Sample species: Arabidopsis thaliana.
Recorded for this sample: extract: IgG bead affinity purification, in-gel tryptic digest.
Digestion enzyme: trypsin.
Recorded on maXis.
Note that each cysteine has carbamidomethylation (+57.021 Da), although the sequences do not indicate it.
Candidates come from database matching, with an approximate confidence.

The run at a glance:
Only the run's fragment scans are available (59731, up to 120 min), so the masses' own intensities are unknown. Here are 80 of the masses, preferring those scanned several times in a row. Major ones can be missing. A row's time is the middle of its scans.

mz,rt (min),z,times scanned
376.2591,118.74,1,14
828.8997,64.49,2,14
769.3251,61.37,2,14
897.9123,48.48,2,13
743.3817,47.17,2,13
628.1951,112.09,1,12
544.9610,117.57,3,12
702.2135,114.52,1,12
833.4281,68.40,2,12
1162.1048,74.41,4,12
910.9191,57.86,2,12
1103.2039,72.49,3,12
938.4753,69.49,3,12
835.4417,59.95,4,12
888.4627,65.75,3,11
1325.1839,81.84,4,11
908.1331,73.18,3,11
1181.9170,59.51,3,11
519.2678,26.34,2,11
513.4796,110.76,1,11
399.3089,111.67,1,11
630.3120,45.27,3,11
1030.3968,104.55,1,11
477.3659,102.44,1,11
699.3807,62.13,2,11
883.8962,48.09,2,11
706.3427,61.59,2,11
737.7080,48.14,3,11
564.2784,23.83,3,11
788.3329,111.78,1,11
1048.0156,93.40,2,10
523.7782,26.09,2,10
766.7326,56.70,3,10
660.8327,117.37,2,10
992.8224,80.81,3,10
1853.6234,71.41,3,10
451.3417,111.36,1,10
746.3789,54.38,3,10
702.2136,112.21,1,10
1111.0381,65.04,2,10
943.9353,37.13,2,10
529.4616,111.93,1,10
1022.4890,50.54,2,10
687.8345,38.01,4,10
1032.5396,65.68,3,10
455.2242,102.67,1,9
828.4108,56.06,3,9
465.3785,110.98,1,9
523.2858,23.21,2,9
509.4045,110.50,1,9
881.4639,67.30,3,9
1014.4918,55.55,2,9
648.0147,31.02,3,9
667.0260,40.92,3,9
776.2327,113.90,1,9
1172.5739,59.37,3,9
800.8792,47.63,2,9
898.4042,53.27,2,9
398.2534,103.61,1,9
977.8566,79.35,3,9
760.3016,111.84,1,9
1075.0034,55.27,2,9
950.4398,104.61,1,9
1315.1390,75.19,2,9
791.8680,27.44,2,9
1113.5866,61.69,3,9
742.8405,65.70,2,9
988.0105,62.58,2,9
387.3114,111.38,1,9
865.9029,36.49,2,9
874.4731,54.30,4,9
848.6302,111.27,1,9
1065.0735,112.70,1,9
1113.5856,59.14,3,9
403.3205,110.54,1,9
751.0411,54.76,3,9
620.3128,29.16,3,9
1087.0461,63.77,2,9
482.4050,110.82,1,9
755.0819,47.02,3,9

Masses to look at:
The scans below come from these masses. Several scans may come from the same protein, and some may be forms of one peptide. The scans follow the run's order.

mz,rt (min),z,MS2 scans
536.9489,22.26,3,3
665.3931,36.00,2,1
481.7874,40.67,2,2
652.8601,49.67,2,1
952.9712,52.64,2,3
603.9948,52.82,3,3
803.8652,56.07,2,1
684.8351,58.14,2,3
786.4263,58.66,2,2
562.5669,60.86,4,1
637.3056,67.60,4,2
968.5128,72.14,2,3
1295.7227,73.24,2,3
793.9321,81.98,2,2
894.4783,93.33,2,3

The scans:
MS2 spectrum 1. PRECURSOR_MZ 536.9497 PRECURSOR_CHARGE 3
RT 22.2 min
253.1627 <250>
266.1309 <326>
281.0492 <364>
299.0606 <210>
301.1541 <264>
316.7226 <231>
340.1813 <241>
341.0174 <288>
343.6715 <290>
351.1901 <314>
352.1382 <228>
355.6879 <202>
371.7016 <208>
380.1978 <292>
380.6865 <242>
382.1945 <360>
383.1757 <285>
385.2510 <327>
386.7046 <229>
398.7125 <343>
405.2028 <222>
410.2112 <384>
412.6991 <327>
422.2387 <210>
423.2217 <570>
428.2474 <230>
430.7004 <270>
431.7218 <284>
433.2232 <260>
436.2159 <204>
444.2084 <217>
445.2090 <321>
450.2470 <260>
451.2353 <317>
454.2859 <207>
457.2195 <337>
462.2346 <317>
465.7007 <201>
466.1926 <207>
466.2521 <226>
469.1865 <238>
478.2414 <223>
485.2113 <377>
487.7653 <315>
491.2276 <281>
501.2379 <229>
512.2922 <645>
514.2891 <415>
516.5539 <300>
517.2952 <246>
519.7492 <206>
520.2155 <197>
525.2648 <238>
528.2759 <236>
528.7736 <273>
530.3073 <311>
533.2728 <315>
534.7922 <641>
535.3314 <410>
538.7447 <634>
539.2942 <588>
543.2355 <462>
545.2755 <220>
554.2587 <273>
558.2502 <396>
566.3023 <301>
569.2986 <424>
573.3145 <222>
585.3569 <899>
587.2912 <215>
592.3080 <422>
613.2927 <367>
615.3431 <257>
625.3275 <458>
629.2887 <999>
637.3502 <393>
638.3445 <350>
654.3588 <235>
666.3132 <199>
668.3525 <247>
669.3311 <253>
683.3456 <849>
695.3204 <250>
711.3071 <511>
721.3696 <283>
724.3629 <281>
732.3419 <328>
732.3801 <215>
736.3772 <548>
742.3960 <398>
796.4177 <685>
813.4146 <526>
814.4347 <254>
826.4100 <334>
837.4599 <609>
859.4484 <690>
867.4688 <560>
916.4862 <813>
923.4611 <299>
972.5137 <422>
Best candidate: AKDNEAIAINDAVHK (0.99)
Protein: Putative RNA polymerase II subunit B1 CTD phosphatase RPAP2 homolog (At5g26760, F4K1B1)
Peak identities:
y7++: 398.71
y4: 454.29
y10-H2O++: 517.30
b5: 558.25
y5: 569.30
b6: 629.29
y6-NH3: 666.31
y6: 683.35
b7-H2O: 724.36
y7: 796.42
b8: 813.41
y8: 867.47

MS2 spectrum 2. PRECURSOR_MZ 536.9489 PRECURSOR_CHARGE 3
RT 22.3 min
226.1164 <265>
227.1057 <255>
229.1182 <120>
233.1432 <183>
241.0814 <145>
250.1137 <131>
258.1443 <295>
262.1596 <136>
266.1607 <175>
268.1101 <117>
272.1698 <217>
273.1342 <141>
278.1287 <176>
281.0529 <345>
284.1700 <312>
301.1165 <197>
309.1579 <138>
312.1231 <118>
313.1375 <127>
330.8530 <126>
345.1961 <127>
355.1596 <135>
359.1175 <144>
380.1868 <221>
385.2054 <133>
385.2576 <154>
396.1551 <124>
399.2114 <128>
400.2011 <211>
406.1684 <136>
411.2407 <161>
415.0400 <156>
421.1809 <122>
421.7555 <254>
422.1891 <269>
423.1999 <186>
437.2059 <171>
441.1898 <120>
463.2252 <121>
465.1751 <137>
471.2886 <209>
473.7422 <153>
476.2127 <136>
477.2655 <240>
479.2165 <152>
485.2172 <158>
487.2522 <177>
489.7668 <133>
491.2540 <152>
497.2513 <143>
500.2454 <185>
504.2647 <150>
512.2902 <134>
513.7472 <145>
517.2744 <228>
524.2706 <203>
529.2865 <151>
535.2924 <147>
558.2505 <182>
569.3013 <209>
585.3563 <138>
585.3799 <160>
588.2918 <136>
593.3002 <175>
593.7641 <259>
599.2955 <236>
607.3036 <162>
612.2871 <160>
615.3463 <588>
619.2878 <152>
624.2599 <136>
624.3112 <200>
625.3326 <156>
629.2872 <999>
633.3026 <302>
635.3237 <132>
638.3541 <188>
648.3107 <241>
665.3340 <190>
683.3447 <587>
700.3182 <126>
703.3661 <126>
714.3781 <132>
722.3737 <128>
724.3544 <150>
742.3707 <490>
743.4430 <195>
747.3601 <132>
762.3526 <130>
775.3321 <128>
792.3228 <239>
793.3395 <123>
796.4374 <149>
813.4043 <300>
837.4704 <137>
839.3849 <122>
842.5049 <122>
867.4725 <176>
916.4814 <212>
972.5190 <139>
Same precursor as scan 1 and at about the same time. The peaks in common include scan 1's b5, b6, b8, y5, y6 and y8.
Best candidate: AKDNEAIAINDAVHK (0.99)
Protein: Putative RNA polymerase II subunit B1 CTD phosphatase RPAP2 homolog (At5g26760, F4K1B1)
Peak identities:
y2-H2O: 266.16
y2: 284.17
b5: 558.25
y5: 569.30
b6: 629.29
y6-H2O: 665.33
y6: 683.34
a7: 714.38
b7-H2O: 724.35
b7: 742.37
y7: 796.44
b8: 813.40
y8: 867.47

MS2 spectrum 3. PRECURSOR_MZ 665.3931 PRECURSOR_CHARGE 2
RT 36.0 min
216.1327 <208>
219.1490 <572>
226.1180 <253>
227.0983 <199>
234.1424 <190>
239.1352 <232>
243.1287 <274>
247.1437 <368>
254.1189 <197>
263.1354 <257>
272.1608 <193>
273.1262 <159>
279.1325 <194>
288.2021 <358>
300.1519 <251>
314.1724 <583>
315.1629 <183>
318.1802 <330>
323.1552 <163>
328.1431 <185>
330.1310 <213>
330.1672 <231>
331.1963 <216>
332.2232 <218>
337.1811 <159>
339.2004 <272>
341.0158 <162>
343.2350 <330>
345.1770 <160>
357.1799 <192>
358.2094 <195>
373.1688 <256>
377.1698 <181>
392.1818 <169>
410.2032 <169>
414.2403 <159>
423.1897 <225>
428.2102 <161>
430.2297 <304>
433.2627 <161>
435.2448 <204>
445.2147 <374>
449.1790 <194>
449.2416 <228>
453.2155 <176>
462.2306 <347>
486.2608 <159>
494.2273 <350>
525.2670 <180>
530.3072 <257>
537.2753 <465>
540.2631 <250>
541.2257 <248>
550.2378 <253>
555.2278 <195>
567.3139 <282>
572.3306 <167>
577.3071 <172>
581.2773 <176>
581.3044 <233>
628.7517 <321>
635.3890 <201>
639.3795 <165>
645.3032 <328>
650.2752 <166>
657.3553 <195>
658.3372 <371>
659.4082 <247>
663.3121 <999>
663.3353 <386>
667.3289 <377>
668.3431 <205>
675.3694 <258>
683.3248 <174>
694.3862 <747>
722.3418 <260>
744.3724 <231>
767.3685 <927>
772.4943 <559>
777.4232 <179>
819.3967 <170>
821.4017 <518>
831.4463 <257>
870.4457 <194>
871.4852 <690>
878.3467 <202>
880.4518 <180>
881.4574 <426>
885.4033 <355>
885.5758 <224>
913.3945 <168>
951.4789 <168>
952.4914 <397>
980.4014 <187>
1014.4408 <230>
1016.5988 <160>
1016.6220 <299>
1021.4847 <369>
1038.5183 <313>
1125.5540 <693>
Best candidate: ALEMILTSKPVK (0.90)
Protein: Peroxisomal fatty acid beta-oxidation multifunctional protein MFP2 (MFP2, Q9ZPI5)
Peak identities:
b3: 314.17
y3: 343.24
b4: 445.21
y6: 659.41
y7: 772.49
y8: 885.58
y9: 1016.62

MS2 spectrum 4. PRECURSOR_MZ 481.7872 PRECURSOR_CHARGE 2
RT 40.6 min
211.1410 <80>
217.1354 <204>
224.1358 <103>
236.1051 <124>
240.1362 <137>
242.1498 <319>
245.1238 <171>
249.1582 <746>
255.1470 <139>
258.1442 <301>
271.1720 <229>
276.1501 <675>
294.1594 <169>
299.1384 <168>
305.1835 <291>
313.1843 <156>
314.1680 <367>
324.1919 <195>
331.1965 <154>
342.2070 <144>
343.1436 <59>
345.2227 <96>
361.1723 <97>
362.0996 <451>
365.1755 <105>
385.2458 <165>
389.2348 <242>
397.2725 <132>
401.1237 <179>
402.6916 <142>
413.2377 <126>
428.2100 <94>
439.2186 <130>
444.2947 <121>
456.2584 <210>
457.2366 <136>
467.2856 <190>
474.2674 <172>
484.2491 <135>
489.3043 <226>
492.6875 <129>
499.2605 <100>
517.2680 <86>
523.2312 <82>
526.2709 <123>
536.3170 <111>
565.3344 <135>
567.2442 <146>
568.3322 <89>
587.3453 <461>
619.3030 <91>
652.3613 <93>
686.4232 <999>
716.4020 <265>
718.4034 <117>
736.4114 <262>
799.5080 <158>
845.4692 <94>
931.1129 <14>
Best candidate: YLVLEAVR (0.99)
Protein: Magnesium-chelatase subunit ChlD, chloroplastic (CHLD, Q9SJE1)
Peak identities:
a2: 249.16
int(LEA): 314.17
y3: 345.22
int(VLEA): 413.24
y4-H2O: 456.26
y4-NH3: 457.24
y4: 474.27
b4: 489.30
y5: 587.35
y6: 686.42
y7: 799.51

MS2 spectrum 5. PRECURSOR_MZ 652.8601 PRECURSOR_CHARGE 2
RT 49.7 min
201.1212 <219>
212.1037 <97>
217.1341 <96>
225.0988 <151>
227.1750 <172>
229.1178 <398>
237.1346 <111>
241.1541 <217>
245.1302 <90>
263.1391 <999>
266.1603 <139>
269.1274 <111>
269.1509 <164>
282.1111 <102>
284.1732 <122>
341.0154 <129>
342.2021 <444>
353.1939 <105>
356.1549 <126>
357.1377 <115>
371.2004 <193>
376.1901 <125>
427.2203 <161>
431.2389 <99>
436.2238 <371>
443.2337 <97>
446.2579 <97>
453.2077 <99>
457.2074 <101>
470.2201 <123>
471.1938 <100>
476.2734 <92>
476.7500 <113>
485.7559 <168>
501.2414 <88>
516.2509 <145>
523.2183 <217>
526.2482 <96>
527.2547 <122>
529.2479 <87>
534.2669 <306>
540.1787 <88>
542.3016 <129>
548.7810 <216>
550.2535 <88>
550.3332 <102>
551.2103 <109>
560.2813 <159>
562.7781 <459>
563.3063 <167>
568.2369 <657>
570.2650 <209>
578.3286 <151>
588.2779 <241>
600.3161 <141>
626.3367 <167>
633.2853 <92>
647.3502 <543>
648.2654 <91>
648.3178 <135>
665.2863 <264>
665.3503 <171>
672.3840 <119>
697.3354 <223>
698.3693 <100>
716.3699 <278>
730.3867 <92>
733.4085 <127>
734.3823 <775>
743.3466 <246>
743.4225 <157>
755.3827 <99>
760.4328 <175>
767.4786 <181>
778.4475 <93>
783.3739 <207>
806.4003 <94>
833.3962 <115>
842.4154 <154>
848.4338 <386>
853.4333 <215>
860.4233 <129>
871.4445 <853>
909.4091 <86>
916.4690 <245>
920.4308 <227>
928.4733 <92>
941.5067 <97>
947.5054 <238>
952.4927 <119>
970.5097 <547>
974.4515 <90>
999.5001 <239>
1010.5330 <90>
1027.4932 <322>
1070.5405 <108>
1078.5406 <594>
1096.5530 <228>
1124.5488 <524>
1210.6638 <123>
Best candidate: IIMVDGLSSEIK (0.90)
Protein: Putative RNA polymerase II subunit B1 CTD phosphatase RPAP2 homolog (At5g26760, F4K1B1)
Peak identities:
b2: 227.18
y4: 476.27
y5: 563.31
y7-NH3: 716.37
y7: 733.41
y8: 848.43
b9: 916.47
y9: 947.51
y10: 1078.54

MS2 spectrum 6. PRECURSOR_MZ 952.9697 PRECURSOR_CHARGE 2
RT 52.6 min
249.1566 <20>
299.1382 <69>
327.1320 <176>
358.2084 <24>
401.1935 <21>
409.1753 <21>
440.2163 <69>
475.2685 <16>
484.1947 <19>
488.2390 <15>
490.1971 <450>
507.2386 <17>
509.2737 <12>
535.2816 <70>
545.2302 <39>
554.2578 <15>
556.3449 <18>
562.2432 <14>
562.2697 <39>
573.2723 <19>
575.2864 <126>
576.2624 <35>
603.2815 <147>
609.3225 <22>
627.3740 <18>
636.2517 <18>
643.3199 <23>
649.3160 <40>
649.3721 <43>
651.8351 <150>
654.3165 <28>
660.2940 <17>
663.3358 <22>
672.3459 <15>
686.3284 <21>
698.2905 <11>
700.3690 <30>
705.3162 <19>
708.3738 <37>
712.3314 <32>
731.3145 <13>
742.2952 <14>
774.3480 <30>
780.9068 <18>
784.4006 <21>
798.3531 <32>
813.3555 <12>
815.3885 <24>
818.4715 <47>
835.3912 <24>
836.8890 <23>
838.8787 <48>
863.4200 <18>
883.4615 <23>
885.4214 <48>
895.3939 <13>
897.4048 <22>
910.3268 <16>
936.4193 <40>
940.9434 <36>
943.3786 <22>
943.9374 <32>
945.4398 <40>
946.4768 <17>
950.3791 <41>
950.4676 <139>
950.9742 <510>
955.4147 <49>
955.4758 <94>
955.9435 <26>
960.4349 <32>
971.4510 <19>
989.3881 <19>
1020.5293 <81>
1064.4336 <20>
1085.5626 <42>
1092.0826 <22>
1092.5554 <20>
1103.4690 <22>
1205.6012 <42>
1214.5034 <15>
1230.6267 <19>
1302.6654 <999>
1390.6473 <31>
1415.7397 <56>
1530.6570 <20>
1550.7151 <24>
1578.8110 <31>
Best candidate: YYYLPNASDAVISATTR (0.90)
Protein: Magnesium-chelatase subunit ChlD, chloroplastic (CHLD, Q9SJE1)
Peak identities:
a2: 299.14
b2: 327.13
int(YYL): 440.22
b3: 490.20
y5: 535.28
a4: 575.29
b4: 603.28
y13-NH3++: 643.32
y13++: 651.84
y14++: 708.37
y15-H2O++: 780.91
y8: 818.47
b7: 885.42
b8-NH3: 955.41
y10: 1020.53
y12: 1205.60
y13: 1302.67
y14: 1415.74
y15: 1578.81

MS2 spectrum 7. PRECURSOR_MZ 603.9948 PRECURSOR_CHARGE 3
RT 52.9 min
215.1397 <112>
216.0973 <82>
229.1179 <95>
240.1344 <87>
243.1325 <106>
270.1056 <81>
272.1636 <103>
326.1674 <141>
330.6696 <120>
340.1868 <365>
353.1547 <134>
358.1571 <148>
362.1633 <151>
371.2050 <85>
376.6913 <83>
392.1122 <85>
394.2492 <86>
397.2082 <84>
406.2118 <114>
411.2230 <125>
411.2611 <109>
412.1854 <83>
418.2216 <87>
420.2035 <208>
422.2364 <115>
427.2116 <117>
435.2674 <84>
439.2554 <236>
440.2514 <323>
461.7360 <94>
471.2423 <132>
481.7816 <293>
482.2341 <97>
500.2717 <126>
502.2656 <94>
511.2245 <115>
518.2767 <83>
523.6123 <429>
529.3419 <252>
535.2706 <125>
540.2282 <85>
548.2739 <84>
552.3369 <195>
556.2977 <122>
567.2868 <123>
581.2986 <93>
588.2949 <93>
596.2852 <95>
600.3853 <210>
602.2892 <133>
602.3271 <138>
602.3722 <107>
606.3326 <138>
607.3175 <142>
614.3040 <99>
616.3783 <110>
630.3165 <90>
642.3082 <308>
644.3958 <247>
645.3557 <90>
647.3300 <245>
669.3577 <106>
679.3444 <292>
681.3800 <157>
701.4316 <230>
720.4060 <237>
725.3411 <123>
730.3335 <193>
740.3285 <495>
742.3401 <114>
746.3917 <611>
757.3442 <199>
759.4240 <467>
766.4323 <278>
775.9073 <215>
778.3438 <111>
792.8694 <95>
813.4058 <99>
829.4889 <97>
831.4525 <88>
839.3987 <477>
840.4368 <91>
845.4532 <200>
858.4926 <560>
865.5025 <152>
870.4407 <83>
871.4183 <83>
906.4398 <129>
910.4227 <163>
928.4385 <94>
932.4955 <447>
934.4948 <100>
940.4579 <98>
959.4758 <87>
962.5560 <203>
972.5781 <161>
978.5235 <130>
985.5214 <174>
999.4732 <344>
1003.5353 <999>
Best candidate: TNHTSAQVIVDLLDVGK (0.99)
Protein: Peroxisomal fatty acid beta-oxidation multifunctional protein MFP2 (MFP2, Q9ZPI5)
Peak identities:
b2: 216.10
b3: 353.15
y7-H2O++: 371.21
b8++: 420.20
y6: 644.40
y14-H2O++: 720.41
b7: 740.33
y7: 759.42
b8: 839.40
y8: 858.49

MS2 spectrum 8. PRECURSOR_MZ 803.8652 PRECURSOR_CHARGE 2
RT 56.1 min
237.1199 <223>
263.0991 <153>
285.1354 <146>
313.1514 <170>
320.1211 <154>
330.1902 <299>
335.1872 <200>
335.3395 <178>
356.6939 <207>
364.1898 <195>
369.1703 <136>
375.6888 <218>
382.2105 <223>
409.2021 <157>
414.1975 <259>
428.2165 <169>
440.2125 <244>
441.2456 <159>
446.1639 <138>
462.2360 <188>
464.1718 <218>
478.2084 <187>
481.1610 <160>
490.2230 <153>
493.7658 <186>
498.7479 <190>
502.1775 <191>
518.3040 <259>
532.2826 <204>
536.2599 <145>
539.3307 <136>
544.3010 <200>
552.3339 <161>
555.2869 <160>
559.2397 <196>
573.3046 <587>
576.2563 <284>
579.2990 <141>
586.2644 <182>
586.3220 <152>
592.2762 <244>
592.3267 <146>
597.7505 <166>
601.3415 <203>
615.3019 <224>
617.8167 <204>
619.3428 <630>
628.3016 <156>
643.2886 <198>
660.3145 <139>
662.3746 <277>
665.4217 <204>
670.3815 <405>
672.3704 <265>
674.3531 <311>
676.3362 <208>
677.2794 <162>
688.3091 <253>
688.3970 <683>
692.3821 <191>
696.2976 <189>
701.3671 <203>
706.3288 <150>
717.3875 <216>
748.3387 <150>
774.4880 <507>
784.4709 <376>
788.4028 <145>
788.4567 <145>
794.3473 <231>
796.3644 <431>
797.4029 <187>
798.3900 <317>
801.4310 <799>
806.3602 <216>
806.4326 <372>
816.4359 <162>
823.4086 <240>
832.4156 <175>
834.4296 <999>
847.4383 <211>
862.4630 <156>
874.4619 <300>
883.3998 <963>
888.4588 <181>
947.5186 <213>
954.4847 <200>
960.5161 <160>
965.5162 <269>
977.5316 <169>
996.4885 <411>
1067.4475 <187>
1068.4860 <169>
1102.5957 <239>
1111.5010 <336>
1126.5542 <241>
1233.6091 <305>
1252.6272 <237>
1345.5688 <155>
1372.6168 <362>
Best candidate: FSGGFDISGFGEMQK (0.90)
Protein: Peroxisomal fatty acid beta-oxidation multifunctional protein MFP2 (MFP2, Q9ZPI5)
Peak identities:
b5-H2O: 478.21
y9-NH3++: 490.22
y9++: 498.75
y5: 592.28
b7-H2O: 706.33
y7: 796.36
y8: 883.40
y9: 996.49
y10: 1111.50
y13: 1372.62

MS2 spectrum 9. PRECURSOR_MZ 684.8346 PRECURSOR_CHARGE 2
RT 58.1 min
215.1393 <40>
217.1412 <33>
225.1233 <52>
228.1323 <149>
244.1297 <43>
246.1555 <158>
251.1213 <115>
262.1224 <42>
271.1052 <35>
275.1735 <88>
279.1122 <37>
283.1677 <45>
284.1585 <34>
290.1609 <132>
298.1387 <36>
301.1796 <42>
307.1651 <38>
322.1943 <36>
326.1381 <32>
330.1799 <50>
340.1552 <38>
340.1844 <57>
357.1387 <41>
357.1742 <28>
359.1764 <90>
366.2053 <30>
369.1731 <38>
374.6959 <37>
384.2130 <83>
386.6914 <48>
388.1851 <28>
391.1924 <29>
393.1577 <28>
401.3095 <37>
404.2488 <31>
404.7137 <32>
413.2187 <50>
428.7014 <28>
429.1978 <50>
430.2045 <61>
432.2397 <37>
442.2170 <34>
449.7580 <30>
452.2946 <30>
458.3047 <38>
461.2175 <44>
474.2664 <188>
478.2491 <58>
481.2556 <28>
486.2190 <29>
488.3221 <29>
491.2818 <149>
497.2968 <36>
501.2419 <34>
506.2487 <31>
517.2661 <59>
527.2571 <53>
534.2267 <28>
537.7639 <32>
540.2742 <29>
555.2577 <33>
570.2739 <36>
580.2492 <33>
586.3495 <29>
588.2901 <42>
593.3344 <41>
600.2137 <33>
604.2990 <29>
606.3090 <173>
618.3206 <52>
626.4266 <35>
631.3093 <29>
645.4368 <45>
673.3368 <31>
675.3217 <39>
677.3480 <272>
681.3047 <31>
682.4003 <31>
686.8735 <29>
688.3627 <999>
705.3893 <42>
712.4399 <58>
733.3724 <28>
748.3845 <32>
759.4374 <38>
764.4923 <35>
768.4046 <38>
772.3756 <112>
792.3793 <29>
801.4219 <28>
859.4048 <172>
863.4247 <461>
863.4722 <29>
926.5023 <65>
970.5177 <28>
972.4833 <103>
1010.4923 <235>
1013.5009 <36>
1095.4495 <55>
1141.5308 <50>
Best candidate: GGIMFWADSIGSK (0.99)
Protein: Peroxisomal fatty acid beta-oxidation multifunctional protein MFP2 (MFP2, Q9ZPI5)
Peak identities:
b3: 228.13
b4: 359.18
y4: 404.25
a5: 478.25
y5: 491.28
b5: 506.25
y6-H2O: 588.29
y6: 606.31
y7: 677.35
y8: 863.42
y9: 1010.49
y10: 1141.53

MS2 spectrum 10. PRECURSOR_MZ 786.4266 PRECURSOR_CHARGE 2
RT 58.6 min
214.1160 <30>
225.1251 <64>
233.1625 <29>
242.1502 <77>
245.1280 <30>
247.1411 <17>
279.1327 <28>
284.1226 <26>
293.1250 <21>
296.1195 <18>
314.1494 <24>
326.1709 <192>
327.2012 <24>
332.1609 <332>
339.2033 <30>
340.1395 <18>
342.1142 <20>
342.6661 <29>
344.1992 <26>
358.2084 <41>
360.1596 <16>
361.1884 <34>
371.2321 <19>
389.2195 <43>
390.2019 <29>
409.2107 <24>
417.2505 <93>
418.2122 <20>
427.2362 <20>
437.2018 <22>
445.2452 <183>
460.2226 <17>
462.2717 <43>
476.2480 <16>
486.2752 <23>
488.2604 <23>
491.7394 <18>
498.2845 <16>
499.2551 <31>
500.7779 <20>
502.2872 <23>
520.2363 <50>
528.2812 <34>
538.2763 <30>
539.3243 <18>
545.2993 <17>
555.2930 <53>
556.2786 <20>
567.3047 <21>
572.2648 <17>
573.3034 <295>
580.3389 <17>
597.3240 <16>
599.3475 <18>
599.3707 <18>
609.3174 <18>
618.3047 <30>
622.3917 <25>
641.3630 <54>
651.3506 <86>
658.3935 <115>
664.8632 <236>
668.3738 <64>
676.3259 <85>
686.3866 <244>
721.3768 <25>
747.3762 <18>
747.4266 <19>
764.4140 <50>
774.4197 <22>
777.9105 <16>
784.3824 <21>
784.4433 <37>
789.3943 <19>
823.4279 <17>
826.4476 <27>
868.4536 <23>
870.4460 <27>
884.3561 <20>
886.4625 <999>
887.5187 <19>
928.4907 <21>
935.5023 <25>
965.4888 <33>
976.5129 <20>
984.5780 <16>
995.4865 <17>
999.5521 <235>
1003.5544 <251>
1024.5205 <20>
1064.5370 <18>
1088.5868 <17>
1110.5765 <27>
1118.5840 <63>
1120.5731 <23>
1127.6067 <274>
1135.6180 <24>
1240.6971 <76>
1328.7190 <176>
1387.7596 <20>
Best candidate: SPFIQIPLGVTEDR (0.99)
Protein: Magnesium-chelatase subunit ChlD, chloroplastic (CHLD, Q9SJE1)
Peak identities:
int(PF): 245.13
b3-H2O: 314.15
b3: 332.16
int(LGVT): 371.23
int(FIQ): 389.22
a4: 417.25
b4-H2O: 427.24
b4: 445.25
int(PFIQ): 486.28
y4: 520.24
b5-H2O: 555.29
b5-NH3: 556.28
b5: 573.30
int(PLGVTE): 597.32
a6: 658.39
b6-H2O: 668.37
y6: 676.33
b6: 686.39
prec-NH3++: 777.91
y8-H2O: 868.45
y8: 886.46
y9: 999.55
y10-NH3: 1110.58
y10: 1127.61
y11: 1240.70
y12: 1387.76
Likely also present: LQPIDPAAIFTQGAK (2+), giving b2 242.15, b3 339.20, y6 651.35, y10 1003.55, y11 1118.58, y13 1328.72

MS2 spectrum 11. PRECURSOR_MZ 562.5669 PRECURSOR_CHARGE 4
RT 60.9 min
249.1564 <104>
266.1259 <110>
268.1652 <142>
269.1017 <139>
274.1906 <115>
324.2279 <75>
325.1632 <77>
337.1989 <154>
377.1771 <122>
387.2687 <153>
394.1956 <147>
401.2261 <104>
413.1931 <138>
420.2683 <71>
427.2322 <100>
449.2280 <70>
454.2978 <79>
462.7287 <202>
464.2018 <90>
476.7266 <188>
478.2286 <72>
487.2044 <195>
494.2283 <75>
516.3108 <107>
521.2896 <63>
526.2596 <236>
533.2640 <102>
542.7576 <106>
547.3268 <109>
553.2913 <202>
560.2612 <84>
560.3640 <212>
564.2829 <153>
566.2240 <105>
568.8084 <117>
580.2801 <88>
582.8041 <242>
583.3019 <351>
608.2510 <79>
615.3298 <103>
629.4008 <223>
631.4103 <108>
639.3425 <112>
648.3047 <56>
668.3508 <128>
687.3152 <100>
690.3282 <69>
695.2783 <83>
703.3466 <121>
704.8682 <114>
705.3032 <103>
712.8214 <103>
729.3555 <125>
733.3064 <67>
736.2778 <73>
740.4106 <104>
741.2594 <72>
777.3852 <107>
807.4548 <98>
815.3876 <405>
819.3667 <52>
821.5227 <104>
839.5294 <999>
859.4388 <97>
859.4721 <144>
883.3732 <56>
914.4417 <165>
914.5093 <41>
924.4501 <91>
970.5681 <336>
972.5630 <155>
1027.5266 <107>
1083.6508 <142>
Best candidate: IVGAHFFSPAHIMPLLEIVR (0.85); or IVGAHFFSPAHLMPLLEIVR (0.05)
Leucine and isoleucine cannot be told apart here.
Protein: Peroxisomal fatty acid beta-oxidation multifunctional protein MFP2 (MFP2, Q9ZPI5) (or a close relative)
Peak identities (top candidate):
int(PLL): 324.23
y3: 387.27
int(GAHF): 413.19
y7++: 420.27
y4: 516.31
b11++: 582.80
y5: 629.40
b12++: 639.34
y7-H2O: 821.52
y7: 839.53
b8: 859.44
y8: 970.57
b10: 1027.53
y9: 1083.65

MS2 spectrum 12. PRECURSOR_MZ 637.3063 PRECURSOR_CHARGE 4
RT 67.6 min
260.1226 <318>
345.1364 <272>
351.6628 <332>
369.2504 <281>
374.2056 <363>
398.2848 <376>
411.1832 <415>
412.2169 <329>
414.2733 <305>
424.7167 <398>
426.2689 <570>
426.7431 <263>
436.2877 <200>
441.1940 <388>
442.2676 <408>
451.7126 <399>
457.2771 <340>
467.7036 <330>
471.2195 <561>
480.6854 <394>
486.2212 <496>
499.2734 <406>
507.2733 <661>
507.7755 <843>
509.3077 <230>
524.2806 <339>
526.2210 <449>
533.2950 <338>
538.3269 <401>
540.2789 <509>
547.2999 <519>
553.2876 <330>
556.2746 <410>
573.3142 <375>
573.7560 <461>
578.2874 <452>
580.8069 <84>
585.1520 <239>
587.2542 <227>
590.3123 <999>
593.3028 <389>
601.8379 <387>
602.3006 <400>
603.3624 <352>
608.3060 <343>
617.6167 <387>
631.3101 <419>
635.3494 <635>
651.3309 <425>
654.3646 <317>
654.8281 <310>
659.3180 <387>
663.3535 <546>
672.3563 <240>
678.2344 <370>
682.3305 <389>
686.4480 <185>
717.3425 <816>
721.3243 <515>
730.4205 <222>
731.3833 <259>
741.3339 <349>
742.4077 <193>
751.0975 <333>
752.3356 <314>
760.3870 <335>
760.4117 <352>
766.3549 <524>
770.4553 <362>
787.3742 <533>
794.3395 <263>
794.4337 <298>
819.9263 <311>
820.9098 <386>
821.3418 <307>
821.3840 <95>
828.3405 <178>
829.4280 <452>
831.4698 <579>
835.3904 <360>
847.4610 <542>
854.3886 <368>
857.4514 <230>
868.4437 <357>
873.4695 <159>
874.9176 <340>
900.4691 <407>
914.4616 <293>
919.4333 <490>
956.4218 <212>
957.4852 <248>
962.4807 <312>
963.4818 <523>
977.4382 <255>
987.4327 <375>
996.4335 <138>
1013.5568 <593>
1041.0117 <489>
Best candidate: no confident match

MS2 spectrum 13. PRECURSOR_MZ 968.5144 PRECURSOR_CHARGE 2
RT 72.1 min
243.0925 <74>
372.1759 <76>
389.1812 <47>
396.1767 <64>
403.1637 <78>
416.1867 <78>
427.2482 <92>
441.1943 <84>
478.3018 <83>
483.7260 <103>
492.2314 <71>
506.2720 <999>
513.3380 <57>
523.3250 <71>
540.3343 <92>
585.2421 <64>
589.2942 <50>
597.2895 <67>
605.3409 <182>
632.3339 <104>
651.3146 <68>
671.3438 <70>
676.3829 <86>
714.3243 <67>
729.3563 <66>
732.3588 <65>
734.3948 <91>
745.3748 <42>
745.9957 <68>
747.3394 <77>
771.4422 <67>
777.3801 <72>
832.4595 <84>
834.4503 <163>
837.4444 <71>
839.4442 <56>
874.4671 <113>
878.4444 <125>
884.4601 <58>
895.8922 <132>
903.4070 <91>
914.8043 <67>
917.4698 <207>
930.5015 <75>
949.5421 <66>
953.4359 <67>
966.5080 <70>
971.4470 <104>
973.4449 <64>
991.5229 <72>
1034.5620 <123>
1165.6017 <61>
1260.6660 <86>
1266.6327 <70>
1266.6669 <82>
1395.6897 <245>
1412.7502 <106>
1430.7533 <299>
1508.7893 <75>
Best candidate: GLGSLLETMSLTGAVPSFR (0.99)
Protein: Putative RNA polymerase II subunit B1 CTD phosphatase RPAP2 homolog (At5g26760, F4K1B1)
Peak identities:
y4: 506.27
b6-H2O: 523.33
y5: 605.34
y6: 676.38
y8: 834.45
y17-H2O++: 874.47
b9-H2O: 884.46
y9-NH3: 930.50
y10: 1034.56
y11: 1165.60
b13: 1260.67
y12: 1266.67
y13: 1395.69
b15-H2O: 1412.75
b15: 1430.75
y14: 1508.79

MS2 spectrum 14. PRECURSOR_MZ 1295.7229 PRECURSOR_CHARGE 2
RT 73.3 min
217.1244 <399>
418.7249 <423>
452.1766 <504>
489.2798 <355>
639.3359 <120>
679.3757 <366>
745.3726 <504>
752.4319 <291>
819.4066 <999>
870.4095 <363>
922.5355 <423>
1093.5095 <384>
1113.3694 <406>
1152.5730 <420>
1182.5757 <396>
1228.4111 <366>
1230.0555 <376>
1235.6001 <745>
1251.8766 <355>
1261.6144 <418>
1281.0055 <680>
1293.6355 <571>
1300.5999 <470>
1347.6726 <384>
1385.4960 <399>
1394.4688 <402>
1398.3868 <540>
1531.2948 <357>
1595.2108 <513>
Best candidate: ISAPAAQLGLPELQLGVIPGFGGTQR (0.60)
Protein: Peroxisomal fatty acid beta-oxidation multifunctional protein MFP2 (MFP2, Q9ZPI5), if the peptide is right
Peak identities:
b7: 639.34
b8: 752.43
y8: 819.41
b10: 922.54

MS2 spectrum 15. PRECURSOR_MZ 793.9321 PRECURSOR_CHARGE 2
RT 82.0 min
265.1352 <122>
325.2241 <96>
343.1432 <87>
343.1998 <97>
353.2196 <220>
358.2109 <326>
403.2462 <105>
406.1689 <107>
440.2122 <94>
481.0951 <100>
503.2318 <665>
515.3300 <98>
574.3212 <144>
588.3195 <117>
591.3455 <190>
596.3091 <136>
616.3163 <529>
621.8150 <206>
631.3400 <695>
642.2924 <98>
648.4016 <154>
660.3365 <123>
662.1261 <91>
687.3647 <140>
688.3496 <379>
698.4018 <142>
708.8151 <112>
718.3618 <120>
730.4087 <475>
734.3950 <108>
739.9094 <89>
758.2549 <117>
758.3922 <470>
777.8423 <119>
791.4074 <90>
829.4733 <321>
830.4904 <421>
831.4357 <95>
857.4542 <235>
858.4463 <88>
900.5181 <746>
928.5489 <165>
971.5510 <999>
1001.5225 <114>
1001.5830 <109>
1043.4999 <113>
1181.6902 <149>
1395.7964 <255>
Best candidate: (-17.03)-QFFPLAAVVGQEGIK (0.99)
Protein: Magnesium-chelatase subunit ChlD, chloroplastic (CHLD, Q9SJE1)
Peak identities:
int(PLAA): 353.22
int(FPL): 358.21
b3: 406.17
b4: 503.23
y5: 574.32
a5: 588.32
y12++: 591.35
b5: 616.32
y6: 631.34
y7: 730.41
b7: 758.39
y8: 829.47
b8: 857.45
y9: 900.52
y10: 971.55
y12: 1181.69

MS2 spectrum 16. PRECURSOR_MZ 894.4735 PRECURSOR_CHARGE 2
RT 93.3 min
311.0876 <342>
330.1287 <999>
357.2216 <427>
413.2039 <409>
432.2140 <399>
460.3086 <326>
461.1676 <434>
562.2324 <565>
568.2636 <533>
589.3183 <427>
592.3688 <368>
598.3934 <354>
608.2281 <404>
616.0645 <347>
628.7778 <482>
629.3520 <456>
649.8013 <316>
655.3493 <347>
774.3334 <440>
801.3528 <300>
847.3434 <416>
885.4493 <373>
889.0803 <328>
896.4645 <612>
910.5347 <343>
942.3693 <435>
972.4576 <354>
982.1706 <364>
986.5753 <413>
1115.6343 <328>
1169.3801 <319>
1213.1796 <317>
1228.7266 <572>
Best candidate: DVDMVIEAVIENISLK (0.90)
Protein: Peroxisomal fatty acid beta-oxidation multifunctional protein MFP2 (MFP2, Q9ZPI5)
Peak identities:
b3: 330.13
y4: 460.31
b4: 461.17
prec-H2O++: 885.45
b9: 972.46
y9: 986.58
y10: 1115.63
y11: 1228.73

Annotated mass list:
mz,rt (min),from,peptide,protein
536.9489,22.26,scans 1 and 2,AKDNEAIAINDAVHK,At5g26760
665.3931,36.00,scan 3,ALEMILTSKPVK,MFP2
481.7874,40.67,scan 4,YLVLEAVR,CHLD
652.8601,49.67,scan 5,IIMVDGLSSEIK,At5g26760
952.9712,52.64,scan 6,YYYLPNASDAVISATTR,CHLD
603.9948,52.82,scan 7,TNHTSAQVIVDLLDVGK,MFP2
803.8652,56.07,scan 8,FSGGFDISGFGEMQK,MFP2
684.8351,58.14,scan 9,GGIMFWADSIGSK,MFP2
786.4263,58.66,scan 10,SPFIQIPLGVTEDR,CHLD
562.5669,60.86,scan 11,IVGAHFFSPAHIMPLLEIVR,MFP2 (or a close relative)
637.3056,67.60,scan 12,unassigned,-
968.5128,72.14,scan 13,GLGSLLETMSLTGAVPSFR,At5g26760
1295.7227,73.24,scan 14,ISAPAAQLGLPELQLGVIPGFGGTQR (uncertain),"MFP2, if the peptide is right"
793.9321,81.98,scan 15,(-17.03)-QFFPLAAVVGQEGIK,CHLD
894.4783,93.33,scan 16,DVDMVIEAVIENISLK,MFP2

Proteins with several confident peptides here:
- Scans 1, 2, 5 and 13: 3 peptides of Putative RNA polymerase II subunit B1 CTD phosphatase RPAP2 homolog (At5g26760, F4K1B1). These scans cover residues 2-16, 610-621 and 651-669 of its 735 residues.
- Scans 3, 7, 8, 9, 11 and 16: 6 peptides of Peroxisomal fatty acid beta-oxidation multifunctional protein MFP2 (MFP2, Q9ZPI5). These scans cover residues 64-78, 163-174, 391-406, 445-481 and 669-681 of its 725 residues. 1 of the peptides could also come from a close relative. Scan 14 may belong here too.
- Scans 4, 6, 10 and 15: 4 peptides of Magnesium-chelatase subunit ChlD, chloroplastic (CHLD, Q9SJE1). These scans cover residues 81-95, 175-188, 346-353 and 735-751 of its 760 residues.